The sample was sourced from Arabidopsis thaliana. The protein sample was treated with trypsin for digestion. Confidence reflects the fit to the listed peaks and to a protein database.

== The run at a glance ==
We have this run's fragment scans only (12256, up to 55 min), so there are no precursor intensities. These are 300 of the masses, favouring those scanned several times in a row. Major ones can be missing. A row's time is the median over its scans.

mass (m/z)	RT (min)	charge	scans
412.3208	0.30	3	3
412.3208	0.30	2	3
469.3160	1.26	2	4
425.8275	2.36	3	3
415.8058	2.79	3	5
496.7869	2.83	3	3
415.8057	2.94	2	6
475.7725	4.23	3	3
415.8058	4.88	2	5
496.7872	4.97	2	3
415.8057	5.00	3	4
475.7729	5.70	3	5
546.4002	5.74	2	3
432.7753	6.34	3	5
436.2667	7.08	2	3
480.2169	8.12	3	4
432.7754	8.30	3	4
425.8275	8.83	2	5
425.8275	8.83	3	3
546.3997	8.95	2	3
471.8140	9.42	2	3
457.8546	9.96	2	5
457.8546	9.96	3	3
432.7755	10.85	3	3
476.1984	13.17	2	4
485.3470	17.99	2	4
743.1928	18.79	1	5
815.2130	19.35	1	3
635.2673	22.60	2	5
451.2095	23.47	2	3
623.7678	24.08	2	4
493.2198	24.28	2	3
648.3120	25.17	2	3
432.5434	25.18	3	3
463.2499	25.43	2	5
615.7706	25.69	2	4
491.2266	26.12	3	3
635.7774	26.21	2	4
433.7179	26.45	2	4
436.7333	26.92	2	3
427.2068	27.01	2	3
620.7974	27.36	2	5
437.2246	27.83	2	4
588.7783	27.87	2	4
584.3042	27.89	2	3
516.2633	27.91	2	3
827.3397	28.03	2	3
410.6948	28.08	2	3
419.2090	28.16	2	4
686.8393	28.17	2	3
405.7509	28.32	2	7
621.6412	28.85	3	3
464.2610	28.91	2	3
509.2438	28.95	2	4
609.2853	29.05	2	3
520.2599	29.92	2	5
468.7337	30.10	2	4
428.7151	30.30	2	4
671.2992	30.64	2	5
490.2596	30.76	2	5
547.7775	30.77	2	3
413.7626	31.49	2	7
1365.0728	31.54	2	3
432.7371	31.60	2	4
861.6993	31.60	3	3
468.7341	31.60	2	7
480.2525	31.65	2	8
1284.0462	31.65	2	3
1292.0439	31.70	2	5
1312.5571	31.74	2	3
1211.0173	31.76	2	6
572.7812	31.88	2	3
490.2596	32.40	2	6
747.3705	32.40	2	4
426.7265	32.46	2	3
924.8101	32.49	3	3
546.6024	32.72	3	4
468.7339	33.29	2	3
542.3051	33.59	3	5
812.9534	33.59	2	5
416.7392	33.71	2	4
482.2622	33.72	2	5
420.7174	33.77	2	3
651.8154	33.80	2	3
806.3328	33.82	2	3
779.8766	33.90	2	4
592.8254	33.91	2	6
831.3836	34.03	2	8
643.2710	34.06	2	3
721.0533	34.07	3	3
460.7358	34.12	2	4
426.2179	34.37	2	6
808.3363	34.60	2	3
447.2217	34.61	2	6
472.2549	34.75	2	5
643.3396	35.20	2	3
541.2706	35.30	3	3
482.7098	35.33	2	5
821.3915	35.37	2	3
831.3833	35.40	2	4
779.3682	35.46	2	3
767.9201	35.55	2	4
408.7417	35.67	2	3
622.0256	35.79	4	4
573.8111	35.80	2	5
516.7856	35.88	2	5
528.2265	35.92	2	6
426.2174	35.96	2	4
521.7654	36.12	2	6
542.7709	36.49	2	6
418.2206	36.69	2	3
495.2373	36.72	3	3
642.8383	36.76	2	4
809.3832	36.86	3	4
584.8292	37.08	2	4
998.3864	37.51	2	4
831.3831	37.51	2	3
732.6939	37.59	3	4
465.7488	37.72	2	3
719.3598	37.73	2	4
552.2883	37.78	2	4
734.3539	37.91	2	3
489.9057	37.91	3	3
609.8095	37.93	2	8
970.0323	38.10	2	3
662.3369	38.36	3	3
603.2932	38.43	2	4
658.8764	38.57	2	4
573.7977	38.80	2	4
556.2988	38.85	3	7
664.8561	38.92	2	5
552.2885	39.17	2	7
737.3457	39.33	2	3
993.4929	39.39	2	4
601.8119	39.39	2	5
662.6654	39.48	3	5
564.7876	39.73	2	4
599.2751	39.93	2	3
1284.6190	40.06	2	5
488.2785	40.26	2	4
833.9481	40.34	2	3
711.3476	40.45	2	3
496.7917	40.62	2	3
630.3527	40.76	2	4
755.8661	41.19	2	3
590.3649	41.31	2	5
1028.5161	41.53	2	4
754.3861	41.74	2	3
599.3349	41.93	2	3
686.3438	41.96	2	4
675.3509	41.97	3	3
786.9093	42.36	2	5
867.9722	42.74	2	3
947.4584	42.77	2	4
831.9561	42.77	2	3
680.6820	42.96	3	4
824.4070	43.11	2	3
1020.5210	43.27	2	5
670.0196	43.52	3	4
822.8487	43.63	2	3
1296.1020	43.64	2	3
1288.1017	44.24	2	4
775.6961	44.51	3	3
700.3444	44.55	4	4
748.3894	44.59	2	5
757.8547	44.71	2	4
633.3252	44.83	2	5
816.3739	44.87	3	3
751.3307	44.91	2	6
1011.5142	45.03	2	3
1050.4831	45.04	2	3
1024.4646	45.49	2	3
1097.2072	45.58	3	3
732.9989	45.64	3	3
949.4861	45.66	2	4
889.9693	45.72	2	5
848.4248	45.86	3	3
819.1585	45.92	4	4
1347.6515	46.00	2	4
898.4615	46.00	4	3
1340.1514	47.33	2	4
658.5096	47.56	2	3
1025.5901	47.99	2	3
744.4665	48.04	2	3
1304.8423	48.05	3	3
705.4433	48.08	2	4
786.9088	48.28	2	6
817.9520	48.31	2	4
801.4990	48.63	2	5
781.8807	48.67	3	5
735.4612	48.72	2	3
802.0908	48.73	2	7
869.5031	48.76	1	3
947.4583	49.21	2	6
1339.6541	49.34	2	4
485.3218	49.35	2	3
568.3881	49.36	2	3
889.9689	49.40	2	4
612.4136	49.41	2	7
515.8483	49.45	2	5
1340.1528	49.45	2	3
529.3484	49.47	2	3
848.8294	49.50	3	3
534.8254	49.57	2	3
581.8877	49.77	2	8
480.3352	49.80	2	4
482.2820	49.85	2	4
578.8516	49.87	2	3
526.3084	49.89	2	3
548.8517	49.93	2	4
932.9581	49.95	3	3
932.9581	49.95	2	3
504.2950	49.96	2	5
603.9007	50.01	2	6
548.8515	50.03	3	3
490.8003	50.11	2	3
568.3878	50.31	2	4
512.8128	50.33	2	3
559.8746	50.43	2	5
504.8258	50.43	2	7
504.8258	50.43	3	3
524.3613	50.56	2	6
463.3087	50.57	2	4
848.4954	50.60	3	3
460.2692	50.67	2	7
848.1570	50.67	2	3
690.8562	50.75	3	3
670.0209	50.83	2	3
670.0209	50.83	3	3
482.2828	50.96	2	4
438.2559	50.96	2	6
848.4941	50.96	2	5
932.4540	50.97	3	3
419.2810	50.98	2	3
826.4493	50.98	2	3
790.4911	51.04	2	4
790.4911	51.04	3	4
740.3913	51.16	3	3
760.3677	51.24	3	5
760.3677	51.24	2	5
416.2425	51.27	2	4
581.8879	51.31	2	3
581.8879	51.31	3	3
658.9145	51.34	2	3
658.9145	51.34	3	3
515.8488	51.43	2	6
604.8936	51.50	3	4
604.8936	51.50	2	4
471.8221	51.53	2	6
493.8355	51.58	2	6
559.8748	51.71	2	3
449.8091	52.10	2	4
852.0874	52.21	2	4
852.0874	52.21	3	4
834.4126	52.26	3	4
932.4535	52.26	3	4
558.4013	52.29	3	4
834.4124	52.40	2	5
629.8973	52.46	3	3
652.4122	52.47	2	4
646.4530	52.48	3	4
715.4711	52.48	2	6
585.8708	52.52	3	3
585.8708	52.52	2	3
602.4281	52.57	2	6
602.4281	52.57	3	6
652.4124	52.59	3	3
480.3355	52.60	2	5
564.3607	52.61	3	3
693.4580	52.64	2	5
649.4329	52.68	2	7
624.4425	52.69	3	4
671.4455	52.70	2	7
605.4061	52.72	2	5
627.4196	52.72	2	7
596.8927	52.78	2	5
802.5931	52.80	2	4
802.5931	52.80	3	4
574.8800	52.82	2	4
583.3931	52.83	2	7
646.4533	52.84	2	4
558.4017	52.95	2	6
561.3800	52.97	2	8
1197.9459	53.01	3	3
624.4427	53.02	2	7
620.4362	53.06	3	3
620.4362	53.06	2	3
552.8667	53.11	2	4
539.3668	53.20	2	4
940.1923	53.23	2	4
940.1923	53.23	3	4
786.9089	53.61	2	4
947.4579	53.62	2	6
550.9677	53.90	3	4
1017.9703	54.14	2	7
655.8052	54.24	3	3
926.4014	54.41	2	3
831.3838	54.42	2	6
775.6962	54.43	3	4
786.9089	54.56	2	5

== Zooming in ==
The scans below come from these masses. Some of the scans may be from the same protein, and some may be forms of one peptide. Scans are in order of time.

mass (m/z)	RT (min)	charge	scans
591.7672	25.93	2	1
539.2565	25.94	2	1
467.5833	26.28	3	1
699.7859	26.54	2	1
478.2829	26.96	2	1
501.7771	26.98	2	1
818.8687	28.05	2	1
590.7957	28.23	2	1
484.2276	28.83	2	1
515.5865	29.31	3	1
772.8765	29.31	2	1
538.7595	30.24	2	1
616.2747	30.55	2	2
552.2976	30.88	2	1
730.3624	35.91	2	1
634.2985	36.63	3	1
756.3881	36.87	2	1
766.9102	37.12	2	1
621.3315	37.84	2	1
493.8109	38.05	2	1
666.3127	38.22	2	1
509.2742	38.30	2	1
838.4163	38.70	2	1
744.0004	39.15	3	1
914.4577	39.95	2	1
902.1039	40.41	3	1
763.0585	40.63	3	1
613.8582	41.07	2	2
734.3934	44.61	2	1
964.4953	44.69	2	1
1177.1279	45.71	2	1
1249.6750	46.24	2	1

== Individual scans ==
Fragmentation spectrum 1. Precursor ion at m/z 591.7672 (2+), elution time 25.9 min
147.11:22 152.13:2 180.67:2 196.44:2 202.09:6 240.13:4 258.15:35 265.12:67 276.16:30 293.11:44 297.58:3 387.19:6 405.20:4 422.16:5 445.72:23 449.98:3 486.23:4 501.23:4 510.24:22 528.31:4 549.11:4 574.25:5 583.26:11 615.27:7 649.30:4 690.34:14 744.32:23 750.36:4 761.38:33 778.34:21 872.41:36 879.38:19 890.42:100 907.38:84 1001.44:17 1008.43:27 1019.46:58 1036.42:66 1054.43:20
Labelled peaks: y1 at 147.11; y2 at 276.16; y3 at 405.20; y5 at 690.34; y6 at 761.38; y7 at 890.42; y7++ at 445.72; y8 at 1019.46; y8++ at 510.24; b2 at 293.11; b3 at 422.16; b5 at 649.30; b6 at 778.34; b7 at 907.38; b8 at 1036.42; y2-H2O at 258.15; y3-H2O at 387.19; y7-H2O at 872.41; y8-H2O at 1001.44; y8-H2O++ at 501.23; a2 at 265.12; a7 at 879.38; a8 at 1008.43; precursor-NH3++ at 583.26; internal EEAR at 486.23
Call: YEEAREEEK
Confidence: very high, 99%

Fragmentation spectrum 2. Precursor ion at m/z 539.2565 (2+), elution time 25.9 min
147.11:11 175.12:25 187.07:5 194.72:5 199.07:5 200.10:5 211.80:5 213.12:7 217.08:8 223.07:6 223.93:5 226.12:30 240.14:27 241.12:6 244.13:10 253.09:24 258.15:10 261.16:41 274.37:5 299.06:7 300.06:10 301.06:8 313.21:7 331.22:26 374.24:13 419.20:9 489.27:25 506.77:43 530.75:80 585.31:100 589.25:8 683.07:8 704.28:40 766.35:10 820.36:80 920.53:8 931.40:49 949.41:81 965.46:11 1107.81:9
Labelled peaks: y1 at 147.11; y2 at 261.16; y3 at 374.24; y4 at 489.27; y7 at 820.36; y8 at 949.41; b2 at 258.15; b5 at 589.25; b6 at 704.28; b8 at 931.40; y2-NH3 at 244.13; b2-H2O at 240.14; b2-NH3 at 241.12; internal ES-H2O at 199.07; internal ES at 217.08
Call: KESEDDLNK
Confidence: very high, 99%

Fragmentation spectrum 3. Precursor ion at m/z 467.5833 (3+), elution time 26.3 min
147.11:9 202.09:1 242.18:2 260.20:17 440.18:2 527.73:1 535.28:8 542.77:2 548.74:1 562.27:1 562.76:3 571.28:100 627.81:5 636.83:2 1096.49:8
Labelled peaks: nothing assigned
Call: unidentified

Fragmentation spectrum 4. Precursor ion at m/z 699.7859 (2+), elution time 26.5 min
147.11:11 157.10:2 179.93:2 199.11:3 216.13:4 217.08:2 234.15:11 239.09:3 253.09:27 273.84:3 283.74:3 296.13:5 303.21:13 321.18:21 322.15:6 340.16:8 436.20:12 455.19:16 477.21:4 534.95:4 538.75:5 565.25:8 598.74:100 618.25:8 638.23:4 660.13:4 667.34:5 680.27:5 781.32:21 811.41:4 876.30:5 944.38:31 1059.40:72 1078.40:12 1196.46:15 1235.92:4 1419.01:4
Labelled peaks: y1 at 147.11; y2 at 234.15; y3 at 321.18; y4 at 436.20; y5 at 565.25; y6 at 680.27; y7 at 781.32; y8 at 944.38; y9 at 1059.40; y10 at 1196.46; y10++ at 598.74; b3 at 340.16; b4 at 455.19; b5 at 618.25; b9 at 1078.40; y2-H2O at 216.13; b3-H2O at 322.15; internal TD at 217.08; internal HD at 253.09
Call: TTHDYTDEDSSK
Confidence: very high, 99%

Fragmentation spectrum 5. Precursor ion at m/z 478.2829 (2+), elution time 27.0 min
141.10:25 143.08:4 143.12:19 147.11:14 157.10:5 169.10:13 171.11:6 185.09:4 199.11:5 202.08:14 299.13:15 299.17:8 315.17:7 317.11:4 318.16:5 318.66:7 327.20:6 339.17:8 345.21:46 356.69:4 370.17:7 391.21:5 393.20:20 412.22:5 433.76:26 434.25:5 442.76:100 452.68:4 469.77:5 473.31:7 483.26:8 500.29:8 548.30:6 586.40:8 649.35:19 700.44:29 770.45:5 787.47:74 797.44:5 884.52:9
Labelled peaks: y1 at 147.11; y3 at 345.21; y4 at 473.31; y5 at 586.40; y6 at 700.44; y7 at 787.47; y8 at 884.52; y8++ at 442.76; b2 at 169.10; b4 at 370.17; b5 at 483.26; y3-H2O at 327.20; y8-H2O++ at 433.76; y8-NH3++ at 434.25; a2 at 141.10; precursor-NH3++ at 469.77; internal PS-CO at 157.10; internal PT-CO at 171.11; internal PS at 185.09; internal PT at 199.11; internal SN at 202.08; internal PSN at 299.13; internal SNL at 315.17; internal PSNL at 412.22
Call: APSNLKPTK
Confidence: very high, 99%

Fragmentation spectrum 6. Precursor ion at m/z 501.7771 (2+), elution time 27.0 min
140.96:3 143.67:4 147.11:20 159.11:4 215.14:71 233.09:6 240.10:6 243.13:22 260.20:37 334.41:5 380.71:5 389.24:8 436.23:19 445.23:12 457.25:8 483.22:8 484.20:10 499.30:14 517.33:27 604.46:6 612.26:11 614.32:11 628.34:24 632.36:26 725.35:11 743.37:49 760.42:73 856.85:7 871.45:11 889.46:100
Labelled peaks: y1 at 147.11; y2 at 260.20; y3 at 389.24; y4 at 517.33; y5 at 632.36; y6 at 760.42; y6++ at 380.71; y7 at 889.46; y7++ at 445.23; b2 at 243.13; b5 at 614.32; y7-H2O at 871.45; y7-H2O++ at 436.23; b6-H2O at 725.35; a2 at 215.14
Call: IEQDKEIK
Confidence: very high, 99%

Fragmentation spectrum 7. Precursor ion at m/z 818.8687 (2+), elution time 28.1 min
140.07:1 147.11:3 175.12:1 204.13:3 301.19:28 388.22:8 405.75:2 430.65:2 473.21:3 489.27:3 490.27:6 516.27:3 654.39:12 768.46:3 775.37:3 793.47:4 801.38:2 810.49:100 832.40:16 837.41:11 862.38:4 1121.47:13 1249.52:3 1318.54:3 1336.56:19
Labelled peaks: y1 at 147.11; y2 at 204.13; y3 at 301.19; y4 at 388.22; y6 at 516.27; y9 at 775.37; b4 at 473.21; b7 at 862.38; b10 at 1121.47; b12 at 1249.52; b13 at 1336.56; b13-H2O at 1318.54
Call: SRNDNFQSGDGASPGK
Confidence: high, 90%

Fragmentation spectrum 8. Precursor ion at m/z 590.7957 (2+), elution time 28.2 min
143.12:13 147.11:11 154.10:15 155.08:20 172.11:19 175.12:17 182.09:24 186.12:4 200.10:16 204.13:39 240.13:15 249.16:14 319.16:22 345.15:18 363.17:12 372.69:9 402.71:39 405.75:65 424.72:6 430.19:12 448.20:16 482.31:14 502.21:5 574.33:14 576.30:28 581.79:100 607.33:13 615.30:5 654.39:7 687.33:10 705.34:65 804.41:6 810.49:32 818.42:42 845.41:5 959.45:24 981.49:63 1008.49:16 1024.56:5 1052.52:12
Labelled peaks: y1 at 147.11; y2 at 204.13; y3 at 319.16; y4 at 448.20; y5 at 576.30; y6 at 705.34; y7 at 818.42; y8 at 981.49; y9 at 1052.52; b2 at 200.10; b3 at 363.17; y2-H2O at 186.12; y4-H2O at 430.19; y6-H2O at 687.33; b2-H2O at 182.09; b3-H2O at 345.15; b8-H2O at 959.45; a2 at 172.11; precursor-H2O++ at 581.79; internal EKED at 502.21
Call: QAYIEKEDGK
Confidence: very high, 99%

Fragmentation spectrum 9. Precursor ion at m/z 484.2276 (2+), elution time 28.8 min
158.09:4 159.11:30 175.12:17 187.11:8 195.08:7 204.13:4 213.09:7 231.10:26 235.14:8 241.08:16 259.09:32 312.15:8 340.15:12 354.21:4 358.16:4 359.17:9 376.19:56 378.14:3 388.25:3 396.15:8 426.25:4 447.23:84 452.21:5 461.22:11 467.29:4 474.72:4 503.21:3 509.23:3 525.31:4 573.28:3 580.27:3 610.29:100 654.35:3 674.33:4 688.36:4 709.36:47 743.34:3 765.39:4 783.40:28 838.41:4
Labelled peaks: y1 at 175.12; y4 at 376.19; y5 at 447.23; y6 at 610.29; y7 at 709.36; y8 at 838.41; b2 at 259.09; b3 at 358.16; y1-NH3 at 158.09; y4-NH3 at 359.17; b2-H2O at 241.08; b3-H2O at 340.15; b4-H2O at 503.21; a2 at 231.10
Call: EEVYAGGSR
Confidence: very high, 99%

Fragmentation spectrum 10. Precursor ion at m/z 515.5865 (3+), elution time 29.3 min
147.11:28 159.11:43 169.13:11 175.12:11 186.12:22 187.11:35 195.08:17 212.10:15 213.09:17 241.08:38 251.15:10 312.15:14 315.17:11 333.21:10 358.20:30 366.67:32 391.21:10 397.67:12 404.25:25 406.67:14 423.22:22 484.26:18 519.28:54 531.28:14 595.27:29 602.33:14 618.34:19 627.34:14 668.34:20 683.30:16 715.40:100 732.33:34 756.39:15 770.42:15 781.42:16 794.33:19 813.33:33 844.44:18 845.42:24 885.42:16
Labelled peaks: y1 at 147.11; y3 at 333.21; y4 at 404.25; y5 at 519.28; y6 at 618.34; y7 at 715.40; y7++ at 358.20; y8 at 844.44; b2-NH3 at 241.08; b6-H2O at 683.30; b7-NH3 at 813.33; b7-H2O++ at 406.67; internal SV-CO at 159.11; internal GK at 186.12; internal SV at 187.11; internal PVD at 312.15; internal EGK at 315.17
Call: QEEEGKEPVDASVK
Confidence: very high, 99%

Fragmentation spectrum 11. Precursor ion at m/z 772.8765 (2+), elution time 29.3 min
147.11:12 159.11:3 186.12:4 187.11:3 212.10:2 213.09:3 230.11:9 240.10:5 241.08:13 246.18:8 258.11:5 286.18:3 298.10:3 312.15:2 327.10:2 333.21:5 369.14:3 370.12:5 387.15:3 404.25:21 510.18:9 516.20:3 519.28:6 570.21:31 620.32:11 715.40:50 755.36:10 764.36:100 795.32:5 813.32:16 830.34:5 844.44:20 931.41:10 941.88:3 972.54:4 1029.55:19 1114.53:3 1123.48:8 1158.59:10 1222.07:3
Same neutral mass as scan 10, in a different charge state and at about the same time. Shared peaks include that scan's y1, y3, y4, y5, y7 and y8.
Labelled peaks: y1 at 147.11; y2 at 246.18; y3 at 333.21; y4 at 404.25; y5 at 519.28; y7 at 715.40; y8 at 844.44; y10 at 1029.55; y11 at 1158.59; b2 at 258.11; b3 at 387.15; b4 at 516.20; b7 at 830.34; b2-H2O at 240.10; b2-NH3 at 241.08; b3-H2O at 369.14; b3-NH3 at 370.12; b7-NH3 at 813.32; b10-H2O at 1123.48; a2 at 230.11; precursor-NH3++ at 764.36; internal SV-CO at 159.11; internal GK at 186.12; internal SV at 187.11; internal PVD at 312.15
Call: QEEEGKEPVDASVK
Confidence: very high, 99%

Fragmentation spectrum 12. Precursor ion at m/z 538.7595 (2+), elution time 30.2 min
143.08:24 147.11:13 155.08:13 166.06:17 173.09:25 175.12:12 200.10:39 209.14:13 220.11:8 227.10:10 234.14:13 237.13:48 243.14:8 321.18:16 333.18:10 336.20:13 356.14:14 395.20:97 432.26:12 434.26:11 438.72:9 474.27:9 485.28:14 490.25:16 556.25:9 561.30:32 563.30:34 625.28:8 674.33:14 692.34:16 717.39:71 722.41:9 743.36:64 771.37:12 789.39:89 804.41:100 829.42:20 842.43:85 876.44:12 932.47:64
Labelled peaks: y1 at 147.11; y2 at 234.14; y3 at 321.18; y4 at 434.26; y5 at 563.30; y6 at 692.34; y7 at 789.39; y7++ at 395.20; y8 at 876.44; y8++ at 438.72; y6-H2O at 674.33; a2 at 173.09; internal PEE at 356.14
Call: EASPEELSSK
Confidence: very high, 99%
Further peaks fit a co-eluting peptide: AAGASGVEVGTR [z=2] - b2 at 143.08; y1 at 175.12; b3 at 200.10; y3 at 333.18; y4 at 432.26; y5 at 561.30; y7 at 717.39; y8 at 804.41; y10 at 932.47

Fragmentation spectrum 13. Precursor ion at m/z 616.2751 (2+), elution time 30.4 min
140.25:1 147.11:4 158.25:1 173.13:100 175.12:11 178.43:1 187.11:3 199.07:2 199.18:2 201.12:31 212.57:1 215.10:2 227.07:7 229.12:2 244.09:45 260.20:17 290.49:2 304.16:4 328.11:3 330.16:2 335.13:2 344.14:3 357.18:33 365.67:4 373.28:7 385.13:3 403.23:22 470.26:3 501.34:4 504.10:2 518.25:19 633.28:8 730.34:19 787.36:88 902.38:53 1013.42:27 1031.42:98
Labelled peaks: y1 at 175.12; y2 at 304.16; y3 at 403.23; y4 at 518.25; y5 at 633.28; y6 at 730.34; y6++ at 365.67; y7 at 787.36; y8 at 902.38; y9 at 1031.42; b2 at 201.12; b3 at 330.16; y9-H2O at 1013.42; a2 at 173.13; internal DV-CO at 187.11; internal DV at 215.10; internal VE at 229.12; internal PDD at 328.11; internal VED at 344.14; internal DGPD at 385.13
Call: TVEDGPDDVER
Confidence: very high, 99%

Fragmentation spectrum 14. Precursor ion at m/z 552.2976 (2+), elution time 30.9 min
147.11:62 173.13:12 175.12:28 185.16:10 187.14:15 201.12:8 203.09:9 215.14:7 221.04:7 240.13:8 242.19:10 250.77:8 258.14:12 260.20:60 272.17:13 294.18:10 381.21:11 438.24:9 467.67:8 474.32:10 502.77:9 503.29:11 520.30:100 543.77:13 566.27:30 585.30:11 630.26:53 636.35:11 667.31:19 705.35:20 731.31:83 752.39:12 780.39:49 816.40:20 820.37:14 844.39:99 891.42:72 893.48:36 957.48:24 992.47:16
Labelled peaks: y1 at 147.11; y2 at 260.20; y4 at 474.32; b5 at 630.26; b6 at 731.31; b7 at 844.39; b8 at 957.48; y2-H2O at 242.19; b5-CH4SO at 566.27; b6-CH4SO at 667.31; b8-CH4SO at 893.48; a7 at 816.40; precursor-CH4SO++ at 520.30
Call: M(ox)RPNDTILK
Confidence: high, 95%
Further peaks fit a co-eluting peptide: LTADSDISQR [z=2] - y1 at 175.12; b2 at 215.14; y4 at 503.29; y6 at 705.35; y7 at 820.37; y8 at 891.42; y9 at 992.47

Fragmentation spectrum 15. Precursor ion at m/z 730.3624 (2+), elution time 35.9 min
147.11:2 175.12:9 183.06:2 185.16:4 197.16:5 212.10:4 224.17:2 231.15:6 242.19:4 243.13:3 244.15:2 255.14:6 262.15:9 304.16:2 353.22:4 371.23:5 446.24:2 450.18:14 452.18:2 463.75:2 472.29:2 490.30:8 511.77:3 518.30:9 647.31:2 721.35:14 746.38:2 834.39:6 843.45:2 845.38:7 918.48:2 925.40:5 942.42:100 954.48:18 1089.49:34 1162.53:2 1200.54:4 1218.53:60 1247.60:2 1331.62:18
Labelled peaks: y1 at 175.12; y2 at 262.15; y7 at 845.38; y8 at 942.42; y9 at 1089.49; y10 at 1218.53; y11 at 1331.62; b2 at 242.19; b3 at 371.23; b4 at 518.30; y8-NH3 at 925.40; y10-H2O at 1200.54; b2-H2O at 224.17; b3-H2O at 353.22; a4 at 490.30; precursor-H2O++ at 721.35; internal PN at 212.10; internal IE at 243.13
Call: KIEFPNPNEESR
Confidence: very high, 99%

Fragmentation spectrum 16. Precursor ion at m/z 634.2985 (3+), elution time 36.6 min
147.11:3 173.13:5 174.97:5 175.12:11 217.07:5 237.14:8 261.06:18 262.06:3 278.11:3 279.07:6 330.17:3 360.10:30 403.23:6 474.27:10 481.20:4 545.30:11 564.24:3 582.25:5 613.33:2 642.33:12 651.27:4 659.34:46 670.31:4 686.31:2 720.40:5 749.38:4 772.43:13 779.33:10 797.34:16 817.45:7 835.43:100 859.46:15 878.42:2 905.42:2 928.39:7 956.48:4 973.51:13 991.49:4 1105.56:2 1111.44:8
Labelled peaks: y1 at 175.12; y3 at 403.23; y4 at 474.27; y5 at 545.30; y6 at 659.34; y7 at 772.43; y8 at 859.46; y9 at 973.51; b2 at 237.14; b4 at 481.20; b5 at 582.25; b7 at 797.34; b8 at 928.39; y6-NH3 at 642.33; y9-NH3 at 956.48; b5-H2O at 564.24; b6-H2O at 651.27; b7-H2O at 779.33; b10-H2O at 1111.44
Call: VHDETSQMNSINAAIDR
Confidence: very high, 99%

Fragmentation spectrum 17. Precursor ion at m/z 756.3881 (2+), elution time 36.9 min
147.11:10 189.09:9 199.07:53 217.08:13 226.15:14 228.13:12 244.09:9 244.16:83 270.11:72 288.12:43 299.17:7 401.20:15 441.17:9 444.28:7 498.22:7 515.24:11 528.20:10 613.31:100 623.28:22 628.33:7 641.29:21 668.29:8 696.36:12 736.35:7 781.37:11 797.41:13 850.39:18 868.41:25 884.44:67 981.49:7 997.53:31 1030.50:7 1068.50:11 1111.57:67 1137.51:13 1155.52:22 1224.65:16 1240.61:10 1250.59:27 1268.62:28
Labelled peaks: y1 at 147.11; y2 at 244.16; y4 at 444.28; y6 at 696.36; y7 at 797.41; y8 at 884.44; y9 at 997.53; y10 at 1111.57; y11 at 1224.65; b2 at 217.08; b3 at 288.12; b4 at 401.20; b5 at 515.24; b6 at 628.33; b10 at 1068.50; b11 at 1155.52; y2-H2O at 226.15; b2-H2O at 199.07; b3-H2O at 270.11; b5-NH3 at 498.22; b11-H2O at 1137.51; b12-H2O at 1250.59; a2 at 189.09; internal LN at 228.13; internal ALN at 299.17; internal STHD at 441.17
Call: DTALNISTHDSIPK
Confidence: very high, 99%

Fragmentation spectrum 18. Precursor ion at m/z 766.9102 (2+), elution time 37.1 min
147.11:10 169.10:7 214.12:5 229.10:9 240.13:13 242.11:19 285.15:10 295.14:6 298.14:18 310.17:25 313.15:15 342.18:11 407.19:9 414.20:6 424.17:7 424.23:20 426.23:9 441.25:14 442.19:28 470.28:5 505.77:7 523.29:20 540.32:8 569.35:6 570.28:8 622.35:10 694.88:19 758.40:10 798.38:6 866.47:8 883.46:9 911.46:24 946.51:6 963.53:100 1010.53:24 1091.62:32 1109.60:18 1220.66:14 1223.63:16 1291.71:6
Labelled peaks: y1 at 147.11; y2 at 310.17; y4 at 523.29; y5 at 622.35; y7 at 866.47; y8 at 963.53; y9 at 1091.62; y10 at 1220.66; y11 at 1291.71; y12++ at 694.88; b3 at 242.11; b4 at 313.15; b5 at 442.19; b6 at 570.28; b8 at 798.38; b9 at 911.46; b10 at 1010.53; b10++ at 505.77; b11 at 1109.60; b12 at 1223.63; y3-NH3 at 407.19; y8-NH3 at 946.51; b4-H2O at 295.14; b5-H2O at 424.17; a3 at 214.12; a4 at 285.15; a5 at 414.20; a9 at 883.46; precursor-NH3++ at 758.40; internal PA at 169.10; internal PM at 229.10; internal PAE at 298.14; internal PMI at 342.18; internal PAEK at 426.23; internal PMIV at 441.25; internal KPMI at 470.28; internal PMIVV at 540.32
Call: SGPAEKPMIVVNYK
Confidence: very high, 99%

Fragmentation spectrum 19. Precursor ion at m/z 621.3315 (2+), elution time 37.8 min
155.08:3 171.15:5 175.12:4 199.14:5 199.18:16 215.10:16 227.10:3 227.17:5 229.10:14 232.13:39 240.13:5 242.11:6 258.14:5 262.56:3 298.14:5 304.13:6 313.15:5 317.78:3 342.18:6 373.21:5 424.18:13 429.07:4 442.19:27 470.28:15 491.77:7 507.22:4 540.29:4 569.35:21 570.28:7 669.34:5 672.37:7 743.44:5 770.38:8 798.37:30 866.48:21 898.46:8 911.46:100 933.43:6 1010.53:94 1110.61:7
Against scan 18, this peptide measures about 291.16 Da lighter. The peaks in common include scan 18's b3, b4, b5, b6, b8, b9 and b10. Shifted by that mass: scan 18's y4 to 232.13 (y2 here), y8 to 672.37 (y6 here).
Labelled peaks: y2 at 232.13; y6 at 672.37; b3 at 242.11; b4 at 313.15; b5 at 442.19; b6 at 570.28; b8 at 798.37; b9 at 911.46; b10 at 1010.53; y2-NH3 at 215.10; y9-H2O++ at 491.77; y10-H2O++ at 540.29; b5-H2O at 424.18; a8 at 770.38; internal GP at 155.08; internal VV-CO at 171.15; internal VV at 199.14; internal PM at 229.10; internal EK-H2O at 240.13; internal EK at 258.14; internal PAE at 298.14; internal PMI at 342.18; internal KPMI at 470.28
Call: SGPAEKPMIVVN
Confidence: very high, 99%

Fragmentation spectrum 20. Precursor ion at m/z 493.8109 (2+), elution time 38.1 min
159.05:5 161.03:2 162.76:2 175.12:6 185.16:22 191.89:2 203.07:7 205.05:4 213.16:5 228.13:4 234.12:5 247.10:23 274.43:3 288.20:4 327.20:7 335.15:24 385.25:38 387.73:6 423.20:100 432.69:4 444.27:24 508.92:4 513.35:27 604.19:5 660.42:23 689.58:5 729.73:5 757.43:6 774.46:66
Labelled peaks: y1 at 175.12; y2 at 288.20; y3 at 385.25; y4 at 513.35; y5 at 660.42; y6 at 774.46; y6++ at 387.73; y7++ at 444.27; b2 at 213.16; b3 at 327.20; y6-NH3 at 757.43; a2 at 185.16; internal LN at 228.13
Call: VLNFKPLR
Confidence: very high, 99%

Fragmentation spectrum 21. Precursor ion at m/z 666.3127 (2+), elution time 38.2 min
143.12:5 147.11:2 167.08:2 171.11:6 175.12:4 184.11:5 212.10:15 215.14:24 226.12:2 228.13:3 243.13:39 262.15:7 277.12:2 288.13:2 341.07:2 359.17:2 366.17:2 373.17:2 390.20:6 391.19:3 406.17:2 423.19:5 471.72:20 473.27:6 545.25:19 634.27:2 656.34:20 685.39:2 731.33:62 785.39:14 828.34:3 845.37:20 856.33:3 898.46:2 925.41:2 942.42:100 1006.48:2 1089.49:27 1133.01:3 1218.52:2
Against scan 15, the neutral mass is about 128.10 Da lighter. Shared peaks include that scan's y1, y2, y7, y8 and y9. Moved by the same mass: scan 15's b3 to 243.13 (b2 here), b4 to 390.20 (b3 here).
Labelled peaks: y1 at 175.12; y2 at 262.15; y3 at 391.19; y5 at 634.27; y6 at 731.33; y6++ at 366.17; y7 at 845.37; y7++ at 423.19; y8 at 942.42; y8++ at 471.72; y9 at 1089.49; y9++ at 545.25; b2 at 243.13; b3 at 390.20; y7-NH3 at 828.34; a2 at 215.14; internal PN-CO at 184.11; internal PN at 212.10; internal EF at 277.12; internal FPN at 359.17
Call: IEFPNPNEESR
Confidence: very high, 99%

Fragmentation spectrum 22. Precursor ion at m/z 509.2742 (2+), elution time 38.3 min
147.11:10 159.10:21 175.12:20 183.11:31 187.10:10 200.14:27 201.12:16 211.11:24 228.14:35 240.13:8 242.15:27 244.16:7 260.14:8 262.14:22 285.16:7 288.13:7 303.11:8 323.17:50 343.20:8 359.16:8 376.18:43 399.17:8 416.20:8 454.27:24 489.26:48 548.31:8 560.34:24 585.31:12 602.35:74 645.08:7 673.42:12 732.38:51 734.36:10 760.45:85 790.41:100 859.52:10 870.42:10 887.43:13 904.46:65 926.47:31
Labelled peaks: y1 at 147.11; y2 at 262.14; y3 at 376.18; y4 at 489.26; y5 at 602.35; y7 at 790.41; y8 at 904.46; b2 at 228.14; b3 at 285.16; b4 at 416.20; y3-NH3 at 359.16; y5-NH3 at 585.31; y8-NH3 at 887.43; b2-NH3 at 211.11; b4-NH3 at 399.17; a2 at 200.14; internal NGM at 303.11
Call: LNGMLLNDK
Confidence: very high, 99%

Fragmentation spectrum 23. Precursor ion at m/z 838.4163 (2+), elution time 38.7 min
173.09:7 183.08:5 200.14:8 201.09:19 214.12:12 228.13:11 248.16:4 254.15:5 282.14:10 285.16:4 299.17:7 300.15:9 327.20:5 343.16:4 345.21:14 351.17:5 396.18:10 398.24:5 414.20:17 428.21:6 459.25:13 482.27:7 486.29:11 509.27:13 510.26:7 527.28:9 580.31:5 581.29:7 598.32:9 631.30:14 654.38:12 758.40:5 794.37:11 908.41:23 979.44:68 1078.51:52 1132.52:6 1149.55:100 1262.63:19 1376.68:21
Labelled peaks: y2 at 248.16; y3 at 345.21; y4 at 459.25; y6 at 631.30; y7 at 794.37; y8 at 908.41; y9 at 979.44; y10 at 1078.51; y11 at 1149.55; y12 at 1262.63; y13 at 1376.68; b2 at 201.09; b3 at 300.15; b4 at 414.20; b5 at 527.28; b6 at 598.32; y3-H2O at 327.20; y11-NH3 at 1132.52; b2-H2O at 183.08; b3-H2O at 282.14; b4-H2O at 396.18; b5-H2O at 509.27; b5-NH3 at 510.26; b6-H2O at 580.31; b6-NH3 at 581.29; a2 at 173.09; internal NI-CO at 200.14; internal VN at 214.12; internal NI at 228.13; internal AVN at 285.16; internal NIA at 299.17; internal AVNI at 398.24
Call: EAVNIAVANYGDNPTK
Confidence: very high, 99%

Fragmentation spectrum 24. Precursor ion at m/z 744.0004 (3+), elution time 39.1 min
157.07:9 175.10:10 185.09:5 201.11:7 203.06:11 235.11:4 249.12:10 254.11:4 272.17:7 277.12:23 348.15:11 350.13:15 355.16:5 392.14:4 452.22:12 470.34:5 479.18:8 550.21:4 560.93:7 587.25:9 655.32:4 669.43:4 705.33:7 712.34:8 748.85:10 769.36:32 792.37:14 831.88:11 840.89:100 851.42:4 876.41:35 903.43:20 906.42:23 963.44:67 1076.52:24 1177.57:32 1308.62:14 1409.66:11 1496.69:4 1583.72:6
Labelled peaks: y2 at 272.17; y5 at 655.32; y6 at 712.34; y7 at 769.36; y8 at 906.42; y9 at 963.44; y10 at 1076.52; y11 at 1177.57; y12 at 1308.62; y13 at 1409.66; y13++ at 705.33; y14 at 1496.69; y14++ at 748.85; y15 at 1583.72; y15++ at 792.37; y16++ at 840.89; y17++ at 876.41; b2 at 203.06; b3 at 350.13; b4 at 479.18; b5 at 550.21; y16-H2O++ at 831.88; internal PS at 185.09; internal FE-CO at 249.12; internal FE at 277.12; internal FEA at 348.15; internal DFE at 392.14
Call: SDFEAPSSTMTIGHGGGYYPR
Confidence: very high, 99%

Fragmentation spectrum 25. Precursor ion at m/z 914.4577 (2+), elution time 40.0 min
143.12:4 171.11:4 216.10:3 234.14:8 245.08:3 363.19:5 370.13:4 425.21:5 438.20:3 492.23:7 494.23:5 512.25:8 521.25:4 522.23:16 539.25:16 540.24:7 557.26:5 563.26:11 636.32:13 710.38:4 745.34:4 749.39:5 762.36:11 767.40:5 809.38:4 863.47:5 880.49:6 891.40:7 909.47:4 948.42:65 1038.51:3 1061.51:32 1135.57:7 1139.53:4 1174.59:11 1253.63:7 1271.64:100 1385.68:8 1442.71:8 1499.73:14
Labelled peaks: y2 at 234.14; y3 at 363.19; y4 at 492.23; y5 at 563.26; y7 at 762.36; y8 at 891.40; y9 at 948.42; y10 at 1061.51; y11 at 1174.59; y12 at 1271.64; y12++ at 636.32; y13 at 1385.68; y14 at 1442.71; y15 at 1499.73; b2 at 171.11; b7 at 557.26; b9 at 767.40; b10 at 880.49; y7-NH3 at 745.34; y12-H2O at 1253.63; b6-H2O at 425.21; b7-H2O at 539.25; b7-NH3 at 540.24; b9-H2O at 749.39; a2 at 143.12; internal GTG at 216.10
Call: GLGTGGNPLLGEQAAEESK
Confidence: very high, 99%

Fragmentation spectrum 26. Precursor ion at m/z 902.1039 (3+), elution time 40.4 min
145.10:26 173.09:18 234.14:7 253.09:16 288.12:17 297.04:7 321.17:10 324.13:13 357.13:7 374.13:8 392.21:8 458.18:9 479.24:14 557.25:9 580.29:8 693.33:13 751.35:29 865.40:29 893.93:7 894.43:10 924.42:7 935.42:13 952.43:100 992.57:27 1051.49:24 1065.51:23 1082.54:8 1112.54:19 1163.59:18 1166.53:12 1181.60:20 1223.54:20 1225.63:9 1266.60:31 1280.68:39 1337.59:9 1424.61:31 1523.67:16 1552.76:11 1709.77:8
Labelled peaks: y2 at 234.14; y3 at 321.17; y4 at 392.21; y5 at 479.24; y6 at 580.29; y8 at 751.35; y9 at 865.40; y10 at 952.43; y11 at 1051.49; y12 at 1166.53; y13 at 1223.54; y14 at 1337.59; y15 at 1424.61; y16 at 1523.67; y18 at 1709.77; y22++ at 1065.51; y26++ at 1266.60; b2 at 173.09; b3 at 288.12; b11 at 1082.54; b12 at 1181.60; b13 at 1280.68; b5-H2O at 458.18; b6-H2O at 557.25; b12-H2O at 1163.59; a2 at 145.10; internal SNGD at 374.13
Call: TADSTVALVHSVVSNGDVSNGNTSASSK
Confidence: very high, 99%

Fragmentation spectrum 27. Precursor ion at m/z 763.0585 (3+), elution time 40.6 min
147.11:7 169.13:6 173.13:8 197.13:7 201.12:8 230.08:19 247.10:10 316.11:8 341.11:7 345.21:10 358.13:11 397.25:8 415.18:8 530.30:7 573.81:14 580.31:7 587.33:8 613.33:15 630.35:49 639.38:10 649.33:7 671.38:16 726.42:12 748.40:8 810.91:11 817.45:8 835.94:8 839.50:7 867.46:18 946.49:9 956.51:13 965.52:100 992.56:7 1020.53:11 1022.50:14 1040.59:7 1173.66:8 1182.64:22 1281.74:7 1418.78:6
Labelled peaks: y1 at 147.11; y3 at 397.25; y5 at 613.33; y6 at 726.42; y7 at 839.50; y10 at 1182.64; y12 at 1418.78; y14++ at 810.91; y15++ at 867.46; y17++ at 965.52; b2 at 230.08; b3 at 358.13; y17-H2O++ at 956.51; y18-H2O++ at 1020.53; b3-NH3 at 341.11; b6-H2O at 649.33; internal PV-CO at 169.13; internal LS-CO at 173.13; internal PV at 197.13; internal LS at 201.12
Call: DNQPVLSDHVSQQLLSEHLK
Confidence: very high, 99%

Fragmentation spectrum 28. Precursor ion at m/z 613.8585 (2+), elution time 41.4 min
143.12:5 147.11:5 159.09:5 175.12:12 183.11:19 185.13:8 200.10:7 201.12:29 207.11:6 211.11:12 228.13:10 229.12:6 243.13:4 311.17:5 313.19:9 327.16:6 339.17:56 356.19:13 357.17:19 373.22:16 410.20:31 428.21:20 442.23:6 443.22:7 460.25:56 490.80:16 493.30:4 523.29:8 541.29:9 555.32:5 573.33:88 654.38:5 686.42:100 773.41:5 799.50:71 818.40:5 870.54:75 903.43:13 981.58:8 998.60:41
Labelled peaks: y1 at 175.12; y3 at 373.22; y4 at 460.25; y5 at 573.33; y6 at 686.42; y7 at 799.50; y8 at 870.54; y9 at 998.60; b2 at 229.12; b3 at 357.17; b4 at 428.21; b5 at 541.29; b6 at 654.38; y3-NH3 at 356.19; y4-NH3 at 443.22; y5-H2O at 555.32; y9-NH3 at 981.58; y9-H2O++ at 490.80; b2-H2O at 211.11; b3-H2O at 339.17; b4-H2O at 410.20; b5-H2O at 523.29; a2 at 201.12; internal QA at 200.10; internal VQ at 228.13; internal QAL at 313.19
Call: EVQALILSPTR
Confidence: very high, 99%

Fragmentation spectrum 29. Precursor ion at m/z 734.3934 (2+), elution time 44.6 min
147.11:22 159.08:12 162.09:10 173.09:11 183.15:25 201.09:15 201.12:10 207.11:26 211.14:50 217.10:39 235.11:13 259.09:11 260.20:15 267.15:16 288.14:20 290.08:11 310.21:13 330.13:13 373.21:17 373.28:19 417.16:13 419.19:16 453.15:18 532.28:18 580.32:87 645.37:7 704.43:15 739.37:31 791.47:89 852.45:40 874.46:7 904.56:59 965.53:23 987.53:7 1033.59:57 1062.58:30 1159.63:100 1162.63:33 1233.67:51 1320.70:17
Labelled peaks: y1 at 147.11; y2 at 260.20; y3 at 373.28; y6 at 704.43; y7 at 791.47; y8 at 904.56; y9 at 1033.59; y10 at 1162.63; y11 at 1233.67; y12 at 1320.70; b2 at 235.11; b2-H2O at 217.10; b3-H2O at 288.14; a2 at 207.11; internal AE-CO at 173.09; internal AE at 201.09; internal IS at 201.12; internal EE at 259.09; internal AEE at 330.13; internal ISSM at 419.19
Call: FSAEEISSMILIK
Confidence: very high, 99%

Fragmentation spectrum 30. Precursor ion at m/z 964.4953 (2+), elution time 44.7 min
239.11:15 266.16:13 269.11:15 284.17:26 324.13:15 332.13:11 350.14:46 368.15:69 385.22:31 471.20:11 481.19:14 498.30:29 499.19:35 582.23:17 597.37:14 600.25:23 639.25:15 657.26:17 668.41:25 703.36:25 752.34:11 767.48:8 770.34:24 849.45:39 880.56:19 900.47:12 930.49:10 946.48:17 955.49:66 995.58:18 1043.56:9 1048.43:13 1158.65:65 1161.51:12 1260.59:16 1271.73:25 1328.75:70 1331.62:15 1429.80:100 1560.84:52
Labelled peaks: y2 at 284.17; y3 at 385.22; y4 at 498.30; y5 at 597.37; y6 at 668.41; y7 at 767.48; y8 at 880.56; y9 at 995.58; y10 at 1158.65; y11 at 1271.73; y12 at 1328.75; y13 at 1429.80; y14 at 1560.84; y15++ at 849.45; b3 at 368.15; b4 at 499.19; b5 at 600.25; b6 at 657.26; b7 at 770.34; b9 at 1048.43; b11 at 1260.59; b12 at 1331.62; y2-H2O at 266.16; b3-H2O at 350.14; b4-H2O at 481.19; b5-H2O at 582.23; b6-H2O at 639.25; b7-H2O at 752.34; a4 at 471.20; precursor-H2O++ at 955.49; internal TH at 239.11; internal HM at 269.11
Call: ETHMTGIYDLVAVLTHK
Confidence: high, 90%

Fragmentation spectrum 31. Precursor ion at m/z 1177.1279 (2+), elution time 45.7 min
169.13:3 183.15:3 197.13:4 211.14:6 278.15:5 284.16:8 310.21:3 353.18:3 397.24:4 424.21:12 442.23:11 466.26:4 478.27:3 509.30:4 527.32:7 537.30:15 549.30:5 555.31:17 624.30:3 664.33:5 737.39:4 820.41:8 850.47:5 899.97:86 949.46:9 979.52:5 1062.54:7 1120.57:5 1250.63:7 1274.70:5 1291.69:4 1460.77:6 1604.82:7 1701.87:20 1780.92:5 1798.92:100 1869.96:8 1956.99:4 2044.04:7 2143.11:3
Labelled peaks: y2 at 278.15; y4 at 478.27; y5 at 549.30; y6 at 664.33; y8 at 820.41; y9 at 949.46; y10 at 1062.54; y12 at 1274.70; y13 at 1460.77; y15 at 1604.82; y16 at 1701.87; y17 at 1798.92; y17++ at 899.97; y18 at 1869.96; y19 at 1956.99; y20 at 2044.04; y21 at 2143.11; y22++ at 1120.57; b2 at 211.14; b3 at 310.21; b4 at 397.24; b6 at 555.31; b13 at 1291.69; y17-H2O at 1780.92; b5-H2O at 466.26; b6-H2O at 537.30; a2 at 183.15; a6 at 527.32; internal PV-CO at 169.13; internal PV at 197.13; internal PVS at 284.16; internal SAPP at 353.18; internal PVSSA at 442.23; internal PPGSWV at 624.30
Call: IPVSSAPPGSWVLIEGVDASIMK
Confidence: very high, 99%

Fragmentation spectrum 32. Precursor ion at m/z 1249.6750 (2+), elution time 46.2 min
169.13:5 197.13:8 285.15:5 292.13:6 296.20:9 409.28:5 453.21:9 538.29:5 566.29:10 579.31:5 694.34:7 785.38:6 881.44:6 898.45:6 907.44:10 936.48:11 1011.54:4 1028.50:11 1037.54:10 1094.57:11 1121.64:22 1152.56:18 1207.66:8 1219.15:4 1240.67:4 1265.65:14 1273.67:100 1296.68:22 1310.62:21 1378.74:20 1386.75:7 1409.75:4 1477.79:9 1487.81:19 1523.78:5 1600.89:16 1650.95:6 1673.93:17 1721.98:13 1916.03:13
Labelled peaks: y5 at 579.31; y6 at 694.34; y8 at 907.44; y12 at 1273.67; y13 at 1386.75; y14 at 1487.81; y15 at 1600.89; y18 at 1916.03; b3 at 285.15; b8 at 785.38; b9 at 898.45; b10 at 1011.54; b5-NH3 at 453.21; b6-NH3 at 566.29; b9-NH3 at 881.44; b11-H2O at 1094.57; b12-H2O at 1207.66; precursor-H2O++ at 1240.67
Call: QGVQGISDIITIPGLVNVDFADVK
Confidence: high, 90%

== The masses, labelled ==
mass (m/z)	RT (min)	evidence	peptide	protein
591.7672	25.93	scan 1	YEEAREEEK	Proline-rich spliceosome-associated (PSP) family protein (A0A1P8B4Y6)
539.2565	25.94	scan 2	KESEDDLNK	BPC6
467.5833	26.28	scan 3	unassigned	-
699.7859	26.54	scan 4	TTHDYTDEDSSK	BPC6
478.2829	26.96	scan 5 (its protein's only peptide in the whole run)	APSNLKPTK	RS31 (rests on one peptide)
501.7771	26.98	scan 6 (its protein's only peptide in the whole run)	IEQDKEIK	UCH3 (rests on one peptide)
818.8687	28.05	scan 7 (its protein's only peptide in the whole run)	SRNDNFQSGDGASPGK	RRM domain-containing protein (A0A178VK17) (rests on one peptide)
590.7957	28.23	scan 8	QAYIEKEDGK	Proline-rich spliceosome-associated (PSP) family protein (A0A1P8B4Y6)
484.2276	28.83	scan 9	EEVYAGGSR	AMC4
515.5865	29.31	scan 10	QEEEGKEPVDASVK	Nucleolar protein 56 (A0A178WNA8)
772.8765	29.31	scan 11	QEEEGKEPVDASVK	Nucleolar protein 56 (A0A178WNA8)
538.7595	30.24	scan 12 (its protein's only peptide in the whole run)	EASPEELSSK	Pentatricopeptide repeat-containing protein At3g02490, mitochondrial (A0A5S9Y4W8) (rests on one peptide)
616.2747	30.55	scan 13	TVEDGPDDVER	hypothetical protein (A0A384L4L6)
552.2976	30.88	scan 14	M(ox)RPNDTILK	At1g07360
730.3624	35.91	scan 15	KIEFPNPNEESR	RPT6A (or a close relative)
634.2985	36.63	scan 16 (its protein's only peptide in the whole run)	VHDETSQMNSINAAIDR	SUF4 (rests on one peptide)
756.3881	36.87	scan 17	DTALNISTHDSIPK	At1g07360 (or a close relative)
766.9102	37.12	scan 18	SGPAEKPMIVVNYK	HSP70-3
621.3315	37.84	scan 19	SGPAEKPMIVVN	HSP70-3
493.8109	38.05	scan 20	VLNFKPLR	UBA2
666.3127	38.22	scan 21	IEFPNPNEESR	RPT6A (or a close relative)
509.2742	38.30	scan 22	LNGMLLNDK	PAB8 (or a close relative)
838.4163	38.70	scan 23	EAVNIAVANYGDNPTK	Proline-rich cell wall protein-like (Q8LG11)
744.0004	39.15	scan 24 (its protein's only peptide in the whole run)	SDFEAPSSTMTIGHGGGYYPR	NSRA (rests on one peptide)
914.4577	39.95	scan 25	GLGTGGNPLLGEQAAEESK	FTSZ1
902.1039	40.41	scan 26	TADSTVALVHSVVSNGDVSNGNTSASSK	Proline-rich spliceosome-associated (PSP) family protein (A0A1P8B4Y6)
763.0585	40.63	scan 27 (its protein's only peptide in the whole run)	DNQPVLSDHVSQQLLSEHLK	YDA (rests on one peptide)
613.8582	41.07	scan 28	EVQALILSPTR	EIF4A3
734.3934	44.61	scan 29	FSAEEISSMILIK	HSP70-3
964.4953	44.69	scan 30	ETHMTGIYDLVAVLTHK	UBP6
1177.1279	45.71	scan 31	IPVSSAPPGSWVLIEGVDASIMK	CLO (or a close relative)
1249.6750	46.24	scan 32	QGVQGISDIITIPGLVNVDFADVK	FTSZ1

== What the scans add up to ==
- Scans 1, 8 and 26: 3 peptides of Proline-rich spliceosome-associated (PSP) family protein (At4g21660, A0A1P8B4Y6). These scans cover residues 2-29, 335-344 and 632-640 of its 678 residues.
- Scans 2 and 4: 2 peptides of Protein BASIC PENTACYSTEINE6 (BPC6, Q8L999). These scans cover residues 195-203 and 209-220 of its 342 residues.
- Scans 14 and 17: 2 peptides of Zinc finger CCCH domain-containing protein 4 (At1g07360, Q9LNV5). These scans cover residues 97-110 and 139-147 of its 481 residues. 1 of the peptides could also come from a close relative.
- Scans 15 and 21: 2 peptides of 26S proteasome regulatory subunit 8 homolog A (RPT6A, Q9C5U3). These scans cover residues 327-338 of its 419 residues. Each could also come from a close relative.
- Scans 18, 19 and 29: 3 peptides of Heat shock 70 kDa protein 3 (HSP70-3, O65719). These scans cover residues 99-112 and 118-130 of its 649 residues.
- Scans 25 and 32: 2 peptides of Cell division protein FtsZ homolog 1, chloroplastic (FTSZ1, Q42545). These scans cover residues 130-148 and 254-277 of its 433 residues.